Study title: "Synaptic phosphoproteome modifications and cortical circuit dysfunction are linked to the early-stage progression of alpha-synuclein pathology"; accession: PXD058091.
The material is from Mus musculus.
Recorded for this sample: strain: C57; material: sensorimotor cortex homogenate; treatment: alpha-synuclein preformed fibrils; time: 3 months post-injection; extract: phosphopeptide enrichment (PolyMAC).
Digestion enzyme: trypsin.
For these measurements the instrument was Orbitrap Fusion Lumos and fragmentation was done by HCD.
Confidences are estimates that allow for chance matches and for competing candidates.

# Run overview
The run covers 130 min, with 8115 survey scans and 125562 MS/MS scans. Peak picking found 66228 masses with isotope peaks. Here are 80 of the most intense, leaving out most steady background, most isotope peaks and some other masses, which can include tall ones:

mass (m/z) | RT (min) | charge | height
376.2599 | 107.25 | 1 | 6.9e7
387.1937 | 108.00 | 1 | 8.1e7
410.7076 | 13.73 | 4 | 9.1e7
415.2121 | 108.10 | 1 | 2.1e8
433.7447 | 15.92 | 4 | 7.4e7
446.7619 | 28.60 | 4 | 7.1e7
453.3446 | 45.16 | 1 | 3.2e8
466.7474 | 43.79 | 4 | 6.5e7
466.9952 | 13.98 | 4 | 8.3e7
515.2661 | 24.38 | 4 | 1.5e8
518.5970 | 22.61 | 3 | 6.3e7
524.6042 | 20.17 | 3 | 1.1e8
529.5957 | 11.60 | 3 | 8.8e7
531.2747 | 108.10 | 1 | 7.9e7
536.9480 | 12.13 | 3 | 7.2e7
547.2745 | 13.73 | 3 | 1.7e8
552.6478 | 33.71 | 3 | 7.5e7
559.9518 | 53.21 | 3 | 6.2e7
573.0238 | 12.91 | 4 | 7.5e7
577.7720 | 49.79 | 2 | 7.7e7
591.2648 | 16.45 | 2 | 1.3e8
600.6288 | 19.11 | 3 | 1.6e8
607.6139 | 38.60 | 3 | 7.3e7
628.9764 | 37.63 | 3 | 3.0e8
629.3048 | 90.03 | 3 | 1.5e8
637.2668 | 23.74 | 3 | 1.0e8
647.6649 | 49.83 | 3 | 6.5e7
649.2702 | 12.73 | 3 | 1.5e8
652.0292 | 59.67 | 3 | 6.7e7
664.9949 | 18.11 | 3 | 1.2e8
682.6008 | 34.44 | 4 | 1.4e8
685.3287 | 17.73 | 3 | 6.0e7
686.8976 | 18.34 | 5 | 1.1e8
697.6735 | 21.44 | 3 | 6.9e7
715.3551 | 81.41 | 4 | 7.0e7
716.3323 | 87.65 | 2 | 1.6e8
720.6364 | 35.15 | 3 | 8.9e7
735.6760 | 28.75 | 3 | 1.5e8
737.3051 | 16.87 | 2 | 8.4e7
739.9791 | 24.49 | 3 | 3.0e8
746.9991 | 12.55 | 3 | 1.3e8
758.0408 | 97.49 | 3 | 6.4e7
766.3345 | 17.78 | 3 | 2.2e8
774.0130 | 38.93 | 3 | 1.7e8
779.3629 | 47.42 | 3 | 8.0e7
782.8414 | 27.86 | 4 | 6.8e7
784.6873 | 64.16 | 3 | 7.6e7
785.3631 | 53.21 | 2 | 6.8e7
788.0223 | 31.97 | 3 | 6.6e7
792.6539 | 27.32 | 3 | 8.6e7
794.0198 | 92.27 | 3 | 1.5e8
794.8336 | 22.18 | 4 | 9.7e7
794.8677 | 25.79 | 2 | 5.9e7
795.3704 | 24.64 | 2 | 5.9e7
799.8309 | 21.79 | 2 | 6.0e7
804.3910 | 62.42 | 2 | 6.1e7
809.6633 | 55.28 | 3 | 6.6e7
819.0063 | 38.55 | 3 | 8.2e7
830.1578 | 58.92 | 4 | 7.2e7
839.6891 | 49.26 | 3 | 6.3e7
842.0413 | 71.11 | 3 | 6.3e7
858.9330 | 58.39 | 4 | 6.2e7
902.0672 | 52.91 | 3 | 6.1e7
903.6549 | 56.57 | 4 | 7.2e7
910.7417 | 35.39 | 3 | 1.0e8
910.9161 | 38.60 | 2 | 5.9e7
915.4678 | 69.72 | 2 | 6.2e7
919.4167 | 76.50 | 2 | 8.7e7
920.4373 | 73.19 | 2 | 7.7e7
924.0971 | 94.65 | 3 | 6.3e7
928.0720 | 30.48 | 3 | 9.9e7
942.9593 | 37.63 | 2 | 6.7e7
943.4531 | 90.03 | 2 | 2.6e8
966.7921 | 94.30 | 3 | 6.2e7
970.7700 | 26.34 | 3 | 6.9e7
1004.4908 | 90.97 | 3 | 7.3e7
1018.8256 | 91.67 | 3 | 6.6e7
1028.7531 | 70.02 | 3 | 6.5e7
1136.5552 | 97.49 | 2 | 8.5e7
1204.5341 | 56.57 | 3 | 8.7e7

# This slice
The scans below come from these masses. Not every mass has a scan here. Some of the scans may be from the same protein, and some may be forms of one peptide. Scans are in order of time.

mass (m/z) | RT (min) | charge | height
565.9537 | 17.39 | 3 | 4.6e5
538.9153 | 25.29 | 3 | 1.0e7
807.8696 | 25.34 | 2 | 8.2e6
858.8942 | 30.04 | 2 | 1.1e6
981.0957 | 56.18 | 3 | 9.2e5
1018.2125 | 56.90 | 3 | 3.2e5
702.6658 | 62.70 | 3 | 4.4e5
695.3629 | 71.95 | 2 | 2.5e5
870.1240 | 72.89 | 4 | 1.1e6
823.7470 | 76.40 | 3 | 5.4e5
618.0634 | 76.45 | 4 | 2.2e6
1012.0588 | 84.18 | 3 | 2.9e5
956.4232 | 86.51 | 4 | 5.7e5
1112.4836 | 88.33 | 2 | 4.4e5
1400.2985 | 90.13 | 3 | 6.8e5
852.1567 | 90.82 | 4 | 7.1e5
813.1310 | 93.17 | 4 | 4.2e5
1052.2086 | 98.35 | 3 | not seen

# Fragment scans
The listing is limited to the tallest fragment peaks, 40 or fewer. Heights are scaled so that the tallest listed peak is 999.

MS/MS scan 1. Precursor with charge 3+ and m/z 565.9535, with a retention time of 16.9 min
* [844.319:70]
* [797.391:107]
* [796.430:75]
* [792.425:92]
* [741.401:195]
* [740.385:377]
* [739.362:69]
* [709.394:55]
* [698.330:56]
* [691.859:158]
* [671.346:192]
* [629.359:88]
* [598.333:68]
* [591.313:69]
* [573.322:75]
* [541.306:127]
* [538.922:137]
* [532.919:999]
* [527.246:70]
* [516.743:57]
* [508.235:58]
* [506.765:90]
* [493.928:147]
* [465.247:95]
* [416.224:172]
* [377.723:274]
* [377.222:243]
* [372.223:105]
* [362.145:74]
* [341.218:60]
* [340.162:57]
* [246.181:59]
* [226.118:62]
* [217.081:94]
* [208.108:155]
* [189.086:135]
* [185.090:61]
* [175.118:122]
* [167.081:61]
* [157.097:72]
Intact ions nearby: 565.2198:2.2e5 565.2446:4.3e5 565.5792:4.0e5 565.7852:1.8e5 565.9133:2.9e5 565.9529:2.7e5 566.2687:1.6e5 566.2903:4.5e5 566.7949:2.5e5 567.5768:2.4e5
Top candidate: SEPPESEAKPAPTEVK (confidence 0.90)
Assigned peaks:
y14²⁺	740.385
y13²⁺	691.859
y14³⁺	493.928
a2	189.086
b2	217.081
y5	573.322
y2	246.181
Probable co-eluting peptide: TTHYGSLPQK (2+, m/z 566.29): b3 340.162, y3 372.223, y6 629.359, y7 792.425

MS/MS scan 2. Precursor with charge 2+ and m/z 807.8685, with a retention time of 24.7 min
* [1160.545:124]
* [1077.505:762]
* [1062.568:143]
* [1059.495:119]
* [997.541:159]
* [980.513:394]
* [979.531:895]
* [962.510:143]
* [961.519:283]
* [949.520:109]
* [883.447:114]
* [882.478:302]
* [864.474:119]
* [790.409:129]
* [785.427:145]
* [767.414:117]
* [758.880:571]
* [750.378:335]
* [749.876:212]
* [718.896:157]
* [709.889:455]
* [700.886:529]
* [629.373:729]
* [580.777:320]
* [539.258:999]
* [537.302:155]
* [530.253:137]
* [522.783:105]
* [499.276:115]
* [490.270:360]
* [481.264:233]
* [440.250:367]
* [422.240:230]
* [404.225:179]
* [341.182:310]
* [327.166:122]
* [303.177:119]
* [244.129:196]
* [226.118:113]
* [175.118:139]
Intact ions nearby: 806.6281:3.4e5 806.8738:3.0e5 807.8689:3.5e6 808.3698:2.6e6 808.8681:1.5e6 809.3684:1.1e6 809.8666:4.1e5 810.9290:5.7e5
Top candidate: VGSLT[Phospho]PPSS[Phospho]PKTQR (confidence 0.90); VGSLT[Phospho]PPS[Phospho]SPKTQR (confidence 0.10)
Localization is not certain.
Assigned peaks, assuming the first:
y9²⁺	539.258
y9-H3PO4	979.531
y9	1077.505
y5	629.373
precursor-H3PO4²⁺	758.880
b5-H3PO4	440.250
y9-H3PO4²⁺	490.270
y10-H3PO4²⁺	580.777
y8-H3PO4	882.478
b3	244.129
y3	404.225
b6-H3PO4	537.302
y7-H3PO4	785.427
y1	175.118
y9-H2O²⁺	530.253
y10-H3PO4	1160.545
y2	303.177
y9-H2O	1059.495
b3-H2O	226.118

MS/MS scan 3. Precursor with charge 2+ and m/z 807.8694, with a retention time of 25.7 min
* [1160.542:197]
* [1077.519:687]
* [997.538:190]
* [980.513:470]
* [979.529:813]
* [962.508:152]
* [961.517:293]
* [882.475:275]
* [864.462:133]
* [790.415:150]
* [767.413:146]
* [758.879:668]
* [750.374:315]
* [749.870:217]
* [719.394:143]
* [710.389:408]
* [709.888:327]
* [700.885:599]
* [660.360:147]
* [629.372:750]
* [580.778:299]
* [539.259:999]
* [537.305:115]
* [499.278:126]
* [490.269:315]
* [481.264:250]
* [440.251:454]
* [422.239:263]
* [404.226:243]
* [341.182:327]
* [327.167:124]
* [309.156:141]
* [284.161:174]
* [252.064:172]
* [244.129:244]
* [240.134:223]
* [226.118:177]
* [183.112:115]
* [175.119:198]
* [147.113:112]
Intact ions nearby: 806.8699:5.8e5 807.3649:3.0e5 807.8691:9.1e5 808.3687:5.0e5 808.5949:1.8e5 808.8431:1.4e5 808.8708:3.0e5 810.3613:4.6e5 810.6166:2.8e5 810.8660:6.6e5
The same precursor as scan 2. Recurring here: that scan's b3, y1, y3, y5, y9 and y9²⁺.
Top candidate: VGSLT[Phospho]PPSS[Phospho]PKTQR (confidence 0.85); VGSLT[Phospho]PPS[Phospho]SPKTQR (confidence 0.10)
Localization is not certain.
Assigned peaks, assuming the first:
y9²⁺	539.259
y9-H3PO4	979.529
y5	629.372
y9	1077.519
precursor-H3PO4²⁺	758.879
b5-H3PO4	440.251
y9-H3PO4²⁺	490.269
y10-H3PO4²⁺	580.778
y8-H3PO4	882.475
b3	244.129
y3	404.226
y1	175.119
y10-H3PO4	1160.542
b3-H2O	226.118
b6-H3PO4	537.305

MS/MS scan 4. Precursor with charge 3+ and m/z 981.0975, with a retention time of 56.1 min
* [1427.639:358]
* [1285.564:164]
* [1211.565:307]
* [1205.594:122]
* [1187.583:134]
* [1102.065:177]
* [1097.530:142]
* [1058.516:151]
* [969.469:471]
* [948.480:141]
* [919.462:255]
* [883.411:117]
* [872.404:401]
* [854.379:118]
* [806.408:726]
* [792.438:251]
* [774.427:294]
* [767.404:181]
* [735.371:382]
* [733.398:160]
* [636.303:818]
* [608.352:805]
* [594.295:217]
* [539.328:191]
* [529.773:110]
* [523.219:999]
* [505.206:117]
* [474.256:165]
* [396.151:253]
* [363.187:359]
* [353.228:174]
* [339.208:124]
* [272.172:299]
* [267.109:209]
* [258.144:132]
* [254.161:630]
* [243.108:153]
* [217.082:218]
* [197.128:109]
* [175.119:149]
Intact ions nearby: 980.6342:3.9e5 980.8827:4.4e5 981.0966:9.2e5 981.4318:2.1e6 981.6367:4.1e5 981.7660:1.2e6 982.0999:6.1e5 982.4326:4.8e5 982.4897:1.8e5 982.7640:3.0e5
Top candidate: RPVSVS[Phospho]PSSS[Phospho]QEISENQYAVIC[Carbamidomethyl]SEK (confidence 0.45); RPVSVS[Phospho]PSS[Phospho]SQEISENQYAVIC[Carbamidomethyl]SEK (confidence 0.35); RPVSVS[Phospho]PS[Phospho]SSQEISENQYAVIC[Carbamidomethyl]SEK (confidence 0.15)
Localization is not certain.
Assigned peaks, assuming the first:
y4	523.219
y5	636.303
b6-H3PO4	608.352
y7	806.408
b2	254.161
y8	969.469
b8-H2O	872.404
y6	735.371
y3	363.187
y12	1427.639
y10	1211.565
b8-H3PO4	792.438
SE internal	217.082
b5	539.328
b3	353.228
NQ internal	243.108
y9	1097.530
y2-H2O	258.144
y4-H2O	505.206
PV internal	197.128

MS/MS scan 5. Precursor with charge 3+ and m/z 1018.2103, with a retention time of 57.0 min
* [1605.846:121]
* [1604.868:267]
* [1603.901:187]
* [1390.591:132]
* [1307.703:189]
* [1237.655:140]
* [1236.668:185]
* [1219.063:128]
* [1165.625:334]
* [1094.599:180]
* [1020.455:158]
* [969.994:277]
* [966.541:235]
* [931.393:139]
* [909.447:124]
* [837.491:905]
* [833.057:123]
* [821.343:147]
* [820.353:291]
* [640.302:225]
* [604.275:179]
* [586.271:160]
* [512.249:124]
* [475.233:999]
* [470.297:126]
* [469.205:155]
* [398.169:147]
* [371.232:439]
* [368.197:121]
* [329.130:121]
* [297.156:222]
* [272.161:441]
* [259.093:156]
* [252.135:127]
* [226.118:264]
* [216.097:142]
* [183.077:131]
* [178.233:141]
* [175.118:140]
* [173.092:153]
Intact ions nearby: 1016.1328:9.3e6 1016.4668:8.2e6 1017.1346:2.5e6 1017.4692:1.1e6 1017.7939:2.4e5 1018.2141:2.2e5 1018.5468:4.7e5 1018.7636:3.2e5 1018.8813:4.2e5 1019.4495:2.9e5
Top candidate: TAVVVPQSQAQPATAPQAAAAQEPGIQAPVR (confidence 0.90)
Assigned peaks:
y8	837.491
b3	272.161
b4	371.232
y11	1165.625
y9	966.541
PQSQAQ internal	640.302
AQP internal	297.156
y13	1307.703
y12	1236.668
y10	1094.599
b2	173.092
y1	175.118
b5	470.297
PQSQA internal	512.249

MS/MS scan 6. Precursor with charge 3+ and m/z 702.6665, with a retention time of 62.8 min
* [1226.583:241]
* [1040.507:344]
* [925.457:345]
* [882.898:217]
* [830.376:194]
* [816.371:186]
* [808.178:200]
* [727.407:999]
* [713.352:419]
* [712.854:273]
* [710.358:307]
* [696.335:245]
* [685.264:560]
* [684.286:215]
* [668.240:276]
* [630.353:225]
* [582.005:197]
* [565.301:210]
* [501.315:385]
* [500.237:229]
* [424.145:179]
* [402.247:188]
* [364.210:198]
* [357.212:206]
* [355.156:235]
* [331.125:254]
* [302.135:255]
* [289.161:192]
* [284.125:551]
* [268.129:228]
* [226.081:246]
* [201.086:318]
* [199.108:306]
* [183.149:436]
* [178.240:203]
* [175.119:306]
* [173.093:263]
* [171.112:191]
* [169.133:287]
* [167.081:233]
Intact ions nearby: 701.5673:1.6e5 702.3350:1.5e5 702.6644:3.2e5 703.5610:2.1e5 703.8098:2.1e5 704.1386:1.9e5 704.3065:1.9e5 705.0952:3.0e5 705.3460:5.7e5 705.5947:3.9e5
Top candidate: AETAPLPTSVDDT[Phospho]PEVLNR with an M+1 precursor (confidence 0.95)
Assigned peaks:
y6	727.407
b3-H2O	284.125
y13-H3PO4²⁺ 13C	713.352
y4	501.315
y8-H3PO4	925.457
y9-H3PO4	1040.507
b2	201.086
y1	175.119
PT internal	199.108
y13-H3PO4²⁺	712.854
a2	173.093
b3	302.135
precursor-H2O³⁺	696.335
y11-H3PO4	1226.583
b4-H2O	355.156
PTSVD internal	500.237
y5	630.353
b6-H2O	565.301
y6²⁺	364.210
y2	289.161
PT-CO internal	171.112
y3	402.247

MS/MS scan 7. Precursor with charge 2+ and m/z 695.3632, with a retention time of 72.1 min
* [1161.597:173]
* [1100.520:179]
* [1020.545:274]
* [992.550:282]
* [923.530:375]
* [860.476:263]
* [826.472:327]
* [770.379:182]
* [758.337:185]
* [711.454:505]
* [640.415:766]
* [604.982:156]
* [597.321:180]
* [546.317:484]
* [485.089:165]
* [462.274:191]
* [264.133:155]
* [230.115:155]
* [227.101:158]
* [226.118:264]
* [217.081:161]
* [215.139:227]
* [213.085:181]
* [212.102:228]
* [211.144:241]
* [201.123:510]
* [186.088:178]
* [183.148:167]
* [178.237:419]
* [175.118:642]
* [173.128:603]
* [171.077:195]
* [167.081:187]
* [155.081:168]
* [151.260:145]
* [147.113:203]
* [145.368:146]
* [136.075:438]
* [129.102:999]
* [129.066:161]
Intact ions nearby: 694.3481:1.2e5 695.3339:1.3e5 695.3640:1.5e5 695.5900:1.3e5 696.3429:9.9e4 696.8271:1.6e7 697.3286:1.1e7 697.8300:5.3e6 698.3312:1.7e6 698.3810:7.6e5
Top candidate: SLVS[Phospho]PDAPLVGVR (confidence 0.99)
Assigned peaks:
y6	640.415
y1	175.118
a2	173.128
b2	201.123
y7	711.454
y11-H3PO4²⁺	546.317
y9	923.530
y8	826.472
y10-H3PO4	992.550
PL internal	211.144
y9²⁺	462.274
PD internal	213.085
PL-CO internal	183.148

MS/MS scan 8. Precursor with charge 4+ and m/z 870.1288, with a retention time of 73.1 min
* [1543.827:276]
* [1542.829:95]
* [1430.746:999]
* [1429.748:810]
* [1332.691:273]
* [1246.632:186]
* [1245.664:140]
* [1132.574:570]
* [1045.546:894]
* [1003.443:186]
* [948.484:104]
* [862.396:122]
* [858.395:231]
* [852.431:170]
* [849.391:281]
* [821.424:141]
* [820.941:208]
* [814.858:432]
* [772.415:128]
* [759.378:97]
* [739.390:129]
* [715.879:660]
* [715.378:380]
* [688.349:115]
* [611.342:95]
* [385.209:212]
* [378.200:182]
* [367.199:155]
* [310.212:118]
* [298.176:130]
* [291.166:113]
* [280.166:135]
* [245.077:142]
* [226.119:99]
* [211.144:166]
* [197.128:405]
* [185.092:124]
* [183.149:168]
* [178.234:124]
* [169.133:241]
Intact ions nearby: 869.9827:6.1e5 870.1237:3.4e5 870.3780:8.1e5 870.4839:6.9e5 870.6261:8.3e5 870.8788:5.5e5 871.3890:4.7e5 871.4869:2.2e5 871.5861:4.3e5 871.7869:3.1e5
Top candidate: VKAS[Phospho]PITNDGEDEFVPS[Phospho]DGLDKDEYAFSSGK (confidence 0.35); VKAS[Phospho]PIT[Phospho]NDGEDEFVPSDGLDKDEYAFSSGK (confidence 0.25)
Localization is not certain.
Assigned peaks, assuming the first:
y16-H3PO4²⁺	849.391
y9	1003.443
y4	378.200
b2-NH3	211.144
y3	291.166
y7	759.378
Probable co-eluting peptide: VPLPSLSPTMQAGTIAR (2+, m/z 869.98): b2 197.128, b3 310.212, y10 1045.546, y11 1132.574, y12 1245.664, y13 1332.691, y14 1429.748, y15 1542.829

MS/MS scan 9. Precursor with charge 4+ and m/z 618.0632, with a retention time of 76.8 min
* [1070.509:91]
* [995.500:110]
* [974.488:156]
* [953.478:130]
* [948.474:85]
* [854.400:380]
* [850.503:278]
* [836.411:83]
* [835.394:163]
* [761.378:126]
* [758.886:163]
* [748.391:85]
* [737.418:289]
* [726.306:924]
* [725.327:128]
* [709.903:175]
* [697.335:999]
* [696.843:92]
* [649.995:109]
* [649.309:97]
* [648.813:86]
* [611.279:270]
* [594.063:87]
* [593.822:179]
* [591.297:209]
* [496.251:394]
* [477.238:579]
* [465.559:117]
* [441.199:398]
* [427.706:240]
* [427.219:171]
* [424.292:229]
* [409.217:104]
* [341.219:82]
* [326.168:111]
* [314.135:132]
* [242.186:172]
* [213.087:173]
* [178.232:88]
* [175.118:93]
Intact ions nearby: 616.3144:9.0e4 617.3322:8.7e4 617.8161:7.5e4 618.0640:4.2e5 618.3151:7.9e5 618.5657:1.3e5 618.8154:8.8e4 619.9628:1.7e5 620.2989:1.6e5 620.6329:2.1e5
Top candidate: KLSLPT[Phospho]DLKPDLDVKDN[Deamidated]SFSR (confidence 0.90)
Assigned peaks:
y12²⁺	697.335
y6	726.306
y8²⁺	477.238
PDLD internal	441.199
y4	496.251
y7	854.400
b7-H3PO4	737.418
b8-H3PO4	850.503
y5	611.279
y7²⁺	427.706
b4-H2O	424.292
y10²⁺	591.297
b13-H3PO4²⁺	709.903
PD internal	213.087
b2	242.186
b7	835.394
b13²⁺	758.886
y8	953.478
y13²⁺	761.378
PDL internal	326.168
y3	409.217
y11²⁺ 13C	649.309
y1	175.118
y11²⁺	648.813
b8	948.474

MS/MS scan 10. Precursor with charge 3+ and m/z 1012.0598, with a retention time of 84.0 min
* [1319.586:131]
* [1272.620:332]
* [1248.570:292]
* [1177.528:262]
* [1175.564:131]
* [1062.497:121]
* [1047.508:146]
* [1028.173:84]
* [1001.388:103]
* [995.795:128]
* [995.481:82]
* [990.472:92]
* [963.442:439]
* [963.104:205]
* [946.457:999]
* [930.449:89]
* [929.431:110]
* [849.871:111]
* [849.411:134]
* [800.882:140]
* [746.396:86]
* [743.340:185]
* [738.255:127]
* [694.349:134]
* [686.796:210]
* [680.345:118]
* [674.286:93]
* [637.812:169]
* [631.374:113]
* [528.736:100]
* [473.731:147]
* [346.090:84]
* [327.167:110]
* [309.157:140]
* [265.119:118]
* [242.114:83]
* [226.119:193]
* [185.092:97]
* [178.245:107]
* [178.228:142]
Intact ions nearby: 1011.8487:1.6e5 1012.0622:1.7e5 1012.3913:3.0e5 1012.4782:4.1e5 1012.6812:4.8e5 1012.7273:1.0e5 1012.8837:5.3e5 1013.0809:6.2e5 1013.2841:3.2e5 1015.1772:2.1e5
Top candidate: YTFDFS[Phospho]EEEDDDAAAADDSNDLEELK (confidence 0.90)
Assigned peaks:
y11	1248.570
y10	1177.528
y12	1319.586
y9	1062.497
b2	265.119
y5	631.374
b8-H3PO4	1001.388
b5	674.286
y8-NH3	930.449
y6	746.396
DDD internal	346.090

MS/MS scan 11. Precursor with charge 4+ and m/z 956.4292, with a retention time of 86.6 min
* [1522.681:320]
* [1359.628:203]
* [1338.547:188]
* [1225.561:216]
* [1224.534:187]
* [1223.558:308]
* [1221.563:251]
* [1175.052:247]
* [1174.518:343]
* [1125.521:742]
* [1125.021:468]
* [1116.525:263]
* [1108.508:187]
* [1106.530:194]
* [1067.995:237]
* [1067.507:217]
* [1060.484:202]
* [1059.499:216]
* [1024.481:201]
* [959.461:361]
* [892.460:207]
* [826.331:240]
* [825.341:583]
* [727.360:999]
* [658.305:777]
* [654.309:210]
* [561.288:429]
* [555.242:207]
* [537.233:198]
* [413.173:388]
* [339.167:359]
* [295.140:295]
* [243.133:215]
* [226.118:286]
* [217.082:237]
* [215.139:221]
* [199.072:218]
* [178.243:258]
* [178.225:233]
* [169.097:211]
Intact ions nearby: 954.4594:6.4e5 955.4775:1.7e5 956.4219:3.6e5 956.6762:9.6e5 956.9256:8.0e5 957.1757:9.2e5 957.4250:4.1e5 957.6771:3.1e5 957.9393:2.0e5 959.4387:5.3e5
Top candidate: ELNSEVASETESTVDSEFSRPQFEDLAPS[Phospho]PTSEK (confidence 0.60)
Assigned peaks:
y7-H3PO4	727.360
y20-H3PO4²⁺ 13C	1125.521
y7	825.341
y20-H3PO4²⁺	1125.021
y5	561.288
y7²⁺	413.173
y17-H3PO4²⁺	959.461
b3-H2O	339.167
y21²⁺	1223.558
PQ internal	226.118
SE internal	217.082
a2	215.139
SE-H2O internal	199.072
y19-H3PO4²⁺	1067.507
b2	243.133
AP internal	169.097
b6-H2O	654.309
b5-H2O	555.242
b10	1060.484

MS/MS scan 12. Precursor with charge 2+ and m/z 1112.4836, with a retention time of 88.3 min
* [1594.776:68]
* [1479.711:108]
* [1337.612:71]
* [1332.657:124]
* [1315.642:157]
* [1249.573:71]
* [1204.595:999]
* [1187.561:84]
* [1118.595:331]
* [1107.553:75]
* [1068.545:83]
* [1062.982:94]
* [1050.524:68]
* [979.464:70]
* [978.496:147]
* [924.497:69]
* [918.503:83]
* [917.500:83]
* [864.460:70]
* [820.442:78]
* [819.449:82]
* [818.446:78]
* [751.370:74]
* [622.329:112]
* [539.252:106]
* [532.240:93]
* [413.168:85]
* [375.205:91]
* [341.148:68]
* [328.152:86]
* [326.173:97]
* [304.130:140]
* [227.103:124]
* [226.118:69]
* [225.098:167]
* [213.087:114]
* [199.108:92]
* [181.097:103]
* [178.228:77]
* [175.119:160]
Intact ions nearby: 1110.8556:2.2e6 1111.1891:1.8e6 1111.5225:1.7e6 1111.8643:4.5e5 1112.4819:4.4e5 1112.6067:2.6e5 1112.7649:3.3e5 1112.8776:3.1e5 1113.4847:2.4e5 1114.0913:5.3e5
Top candidate: AYS[Phospho]VEDFQPENLESGGVFR (confidence 0.99)
Assigned peaks:
y11	1204.595
y1	175.119
y12-NH3	1315.642
y9	978.496
b3-H3PO4	304.130
PE internal	227.103
y12	1332.657
y6	622.329
y13	1479.711
b5-H3PO4	532.240
PE-CO internal	199.108
y11-NH3	1187.561
y10	1107.553
y7	751.370
y8	864.460
QP internal	226.118
y14	1594.776
PEN internal	341.148

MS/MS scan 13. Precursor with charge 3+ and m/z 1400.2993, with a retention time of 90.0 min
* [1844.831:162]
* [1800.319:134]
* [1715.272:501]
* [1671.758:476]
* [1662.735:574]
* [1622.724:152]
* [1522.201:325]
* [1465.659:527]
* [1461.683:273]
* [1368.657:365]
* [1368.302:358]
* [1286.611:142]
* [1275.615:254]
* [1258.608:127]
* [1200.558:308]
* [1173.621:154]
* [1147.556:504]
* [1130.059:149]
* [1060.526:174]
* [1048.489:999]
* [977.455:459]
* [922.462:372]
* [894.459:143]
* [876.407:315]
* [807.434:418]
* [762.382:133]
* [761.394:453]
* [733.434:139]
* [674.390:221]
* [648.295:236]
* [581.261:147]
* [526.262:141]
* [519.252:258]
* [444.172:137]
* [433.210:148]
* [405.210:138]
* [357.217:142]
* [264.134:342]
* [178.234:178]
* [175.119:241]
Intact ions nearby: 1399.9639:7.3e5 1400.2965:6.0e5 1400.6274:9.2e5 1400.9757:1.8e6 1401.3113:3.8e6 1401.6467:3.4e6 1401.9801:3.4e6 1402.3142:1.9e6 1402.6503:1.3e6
Top candidate: IEENAET[Phospho]PALEDSLSSPLESQQQC[Carbamidomethyl]WQVATDIENTER with an M+1 precursor (confidence 0.55); IEENAETPALEDSLSS[Phospho]PLESQQQC[Carbamidomethyl]WQVATDIENTER with an M+1 precursor (confidence 0.15); IEENAETPALEDSLS[Phospho]SPLESQQQC[Carbamidomethyl]WQVATDIENTER with an M+1 precursor (confidence 0.05); IEENAETPALEDS[Phospho]LSSPLESQQQC[Carbamidomethyl]WQVATDIENTER with an M+1 precursor (confidence 0.05)
Localization is not certain.
Assigned peaks, assuming the first:
y9	1048.489
y10	1147.556
y8	977.455
y7	876.407
y12	1461.683
y4	519.252
y11	1275.615
y1	175.119
y5	648.295
y3	405.210
EENA internal	444.172

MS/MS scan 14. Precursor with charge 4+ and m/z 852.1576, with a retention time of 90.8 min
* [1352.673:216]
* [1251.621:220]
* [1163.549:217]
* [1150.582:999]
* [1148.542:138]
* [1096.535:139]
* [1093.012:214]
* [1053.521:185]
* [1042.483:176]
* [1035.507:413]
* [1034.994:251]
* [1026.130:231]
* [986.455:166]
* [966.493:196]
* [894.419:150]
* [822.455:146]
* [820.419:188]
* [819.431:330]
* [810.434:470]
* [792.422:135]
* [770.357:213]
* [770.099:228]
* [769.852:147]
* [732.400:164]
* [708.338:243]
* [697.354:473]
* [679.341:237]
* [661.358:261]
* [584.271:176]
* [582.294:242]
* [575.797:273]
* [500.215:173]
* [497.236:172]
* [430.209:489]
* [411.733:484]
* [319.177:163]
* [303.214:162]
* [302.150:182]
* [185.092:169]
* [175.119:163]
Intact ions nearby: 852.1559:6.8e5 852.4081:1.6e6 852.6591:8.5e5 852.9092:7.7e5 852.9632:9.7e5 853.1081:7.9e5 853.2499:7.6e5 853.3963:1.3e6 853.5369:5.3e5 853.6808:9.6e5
Top candidate: LGGS[Phospho]AESLIPGFQPTQGDAFTTPSFSAGTAEKR (confidence 0.65); LGGSAES[Phospho]LIPGFQPTQGDAFTTPSFSAGTAEKR (confidence 0.30)
Localization is not certain.
Assigned peaks, assuming the first:
y11	1150.582
PGFQ internal	430.209
b8-H3PO4	697.354
b9-H3PO4	810.434
y10-H2O	1035.507
y8	819.431
y11²⁺	575.797
y6	661.358
y20²⁺	1034.994
y12	1251.621
y22-H2O²⁺	1163.549
y13	1352.673
y9	966.493
y10	1053.521
PGF internal	302.150
b7-H3PO4	584.271
b6-H3PO4	497.236
PS internal	185.092
y19²⁺	986.455
y7	732.400
y1	175.119
y2	303.214

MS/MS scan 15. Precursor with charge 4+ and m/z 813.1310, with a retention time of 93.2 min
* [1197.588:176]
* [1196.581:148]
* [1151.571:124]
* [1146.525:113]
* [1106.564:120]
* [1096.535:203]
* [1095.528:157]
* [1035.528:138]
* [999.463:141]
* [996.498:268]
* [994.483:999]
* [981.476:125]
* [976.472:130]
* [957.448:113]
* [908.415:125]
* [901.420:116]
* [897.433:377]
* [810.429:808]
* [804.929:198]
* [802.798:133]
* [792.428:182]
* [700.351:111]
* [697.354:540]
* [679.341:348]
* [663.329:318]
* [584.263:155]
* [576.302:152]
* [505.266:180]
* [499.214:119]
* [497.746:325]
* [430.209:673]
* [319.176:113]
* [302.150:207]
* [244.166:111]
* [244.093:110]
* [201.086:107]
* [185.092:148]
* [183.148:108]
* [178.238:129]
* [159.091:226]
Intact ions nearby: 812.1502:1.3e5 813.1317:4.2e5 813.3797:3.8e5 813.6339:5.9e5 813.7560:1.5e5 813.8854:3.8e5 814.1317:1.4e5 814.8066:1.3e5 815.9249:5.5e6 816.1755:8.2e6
Top candidate: LGGSAES[Phospho]LIPGFQPTQGDAFTTPSFSAGTAEK (confidence 0.55); LGGS[Phospho]AESLIPGFQPTQGDAFTTPSFSAGTAEK (confidence 0.35)
Localization is not certain.
Assigned peaks, assuming the first:
y10	994.483
b9-H3PO4	810.429
PGFQ internal	430.209
b8-H3PO4	697.354
y9	897.433
y10²⁺	497.746
y7	663.329
PGF internal	302.150
y11 13C	1096.535
y5	505.266
y12 13C	1197.588
y11	1095.528
b7-H3PO4	584.263
y6	576.302
y12	1196.581
PS internal	185.092
y10-H2O	976.472
b9	908.415
PTQGD internal	499.214
GDA internal	244.093
AE internal	201.086

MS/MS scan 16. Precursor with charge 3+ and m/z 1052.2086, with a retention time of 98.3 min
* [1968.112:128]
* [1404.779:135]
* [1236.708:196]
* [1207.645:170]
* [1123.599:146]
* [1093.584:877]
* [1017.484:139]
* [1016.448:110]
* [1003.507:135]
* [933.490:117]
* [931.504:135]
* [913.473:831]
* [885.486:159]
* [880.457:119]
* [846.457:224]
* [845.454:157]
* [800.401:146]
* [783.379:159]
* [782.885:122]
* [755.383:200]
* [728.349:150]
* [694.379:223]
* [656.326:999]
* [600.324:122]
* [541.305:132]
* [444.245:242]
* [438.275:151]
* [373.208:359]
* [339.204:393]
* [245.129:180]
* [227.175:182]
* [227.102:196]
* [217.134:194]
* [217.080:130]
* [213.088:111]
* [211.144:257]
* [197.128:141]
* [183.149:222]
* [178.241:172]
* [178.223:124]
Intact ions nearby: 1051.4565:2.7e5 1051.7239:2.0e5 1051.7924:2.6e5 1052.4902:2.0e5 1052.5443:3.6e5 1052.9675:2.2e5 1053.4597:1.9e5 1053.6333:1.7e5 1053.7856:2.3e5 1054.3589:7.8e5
Top candidate: KGGQAVDSGIPLLSVS[Phospho]DPFIPLQVPDAPEK (confidence 0.60); KGGQAVDSGIPLLS[Phospho]VSDPFIPLQVPDAPEK (confidence 0.30)
Localization is not certain.
Assigned peaks, assuming the first:
b7	656.326
y10	1093.584
b10	913.473
PLQ internal	339.204
y3	373.208
IP internal	211.144
y4	444.245
IP-CO internal	183.149
y7	755.383
PE internal	227.102
b13	1236.708
PF-CO internal	217.134
LL internal	227.175
PF internal	245.129
b9	800.401
b12	1123.599
VP internal	197.128
b15-H2O	1404.779
b6	541.305
DP internal	213.088

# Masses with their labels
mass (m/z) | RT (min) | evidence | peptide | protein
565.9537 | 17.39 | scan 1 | SEPPESEAKPAPTEVK | Ncam1
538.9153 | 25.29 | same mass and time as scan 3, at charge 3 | VGSLT[Phospho]PPSS[Phospho]PKTQR (site uncertain) | Aak1
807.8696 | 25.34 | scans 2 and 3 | VGSLT[Phospho]PPSS[Phospho]PKTQR (site uncertain) | Aak1
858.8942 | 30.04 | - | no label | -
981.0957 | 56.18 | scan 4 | RPVSVS[Phospho]PSSS[Phospho]QEISENQYAVIC[Carbamidomethyl]SEK (site uncertain) | Stxbp5
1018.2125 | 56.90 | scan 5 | TAVVVPQSQAQPATAPQAAAAQEPGIQAPVR | a variant or close relative of Aak1
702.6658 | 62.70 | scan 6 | AETAPLPTSVDDT[Phospho]PEVLNR with an M+1 precursor | Cds2
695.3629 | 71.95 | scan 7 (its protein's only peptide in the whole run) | SLVS[Phospho]PDAPLVGVR | Irgq (rests on one peptide)
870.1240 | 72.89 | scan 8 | VKAS[Phospho]PITNDGEDEFVPS[Phospho]DGLDKDEYAFSSGK (only a guess) | Top2b, if the peptide is right
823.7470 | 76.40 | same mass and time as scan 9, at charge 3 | KLSLPT[Phospho]DLKPDLDVKDN[Deamidated]SFSR | Stxbp5
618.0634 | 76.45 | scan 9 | KLSLPT[Phospho]DLKPDLDVKDN[Deamidated]SFSR | Stxbp5
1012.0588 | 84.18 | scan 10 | YTFDFS[Phospho]EEEDDDAAAADDSNDLEELK | Top2b
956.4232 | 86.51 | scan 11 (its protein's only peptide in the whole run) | ELNSEVASETESTVDSEFSRPQFEDLAPS[Phospho]PTSEK (uncertain) | Dtna, if the peptide is right (rests on one peptide)
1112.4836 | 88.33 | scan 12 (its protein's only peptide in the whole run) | AYS[Phospho]VEDFQPENLESGGVFR | Sstr1 (rests on one peptide)
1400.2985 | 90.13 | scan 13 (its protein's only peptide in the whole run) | IEENAET[Phospho]PALEDSLSSPLESQQQC[Carbamidomethyl]WQVATDIENTER with an M+1 precursor (site uncertain) | Rgs7bp (rests on one peptide)
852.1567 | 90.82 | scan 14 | LGGS[Phospho]AESLIPGFQPTQGDAFTTPSFSAGTAEKR (site uncertain) | Aak1
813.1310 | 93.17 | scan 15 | LGGSAES[Phospho]LIPGFQPTQGDAFTTPSFSAGTAEK (site uncertain) | Aak1
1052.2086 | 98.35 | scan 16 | KGGQAVDSGIPLLSVS[Phospho]DPFIPLQVPDAPEK (site uncertain) | Aak1

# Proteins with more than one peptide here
- Scans 2, 3, 5, 14, 15 and 16: 5 peptides of AP2-associated protein kinase 1 (Aak1, Q3UHJ0) or of its close relatives.
- Scans 4 and 9: 2 peptides of Syntaxin-binding protein 5 (Stxbp5, Q8K400). These scans cover residues 758-778 and 898-922 of its 1152 residues.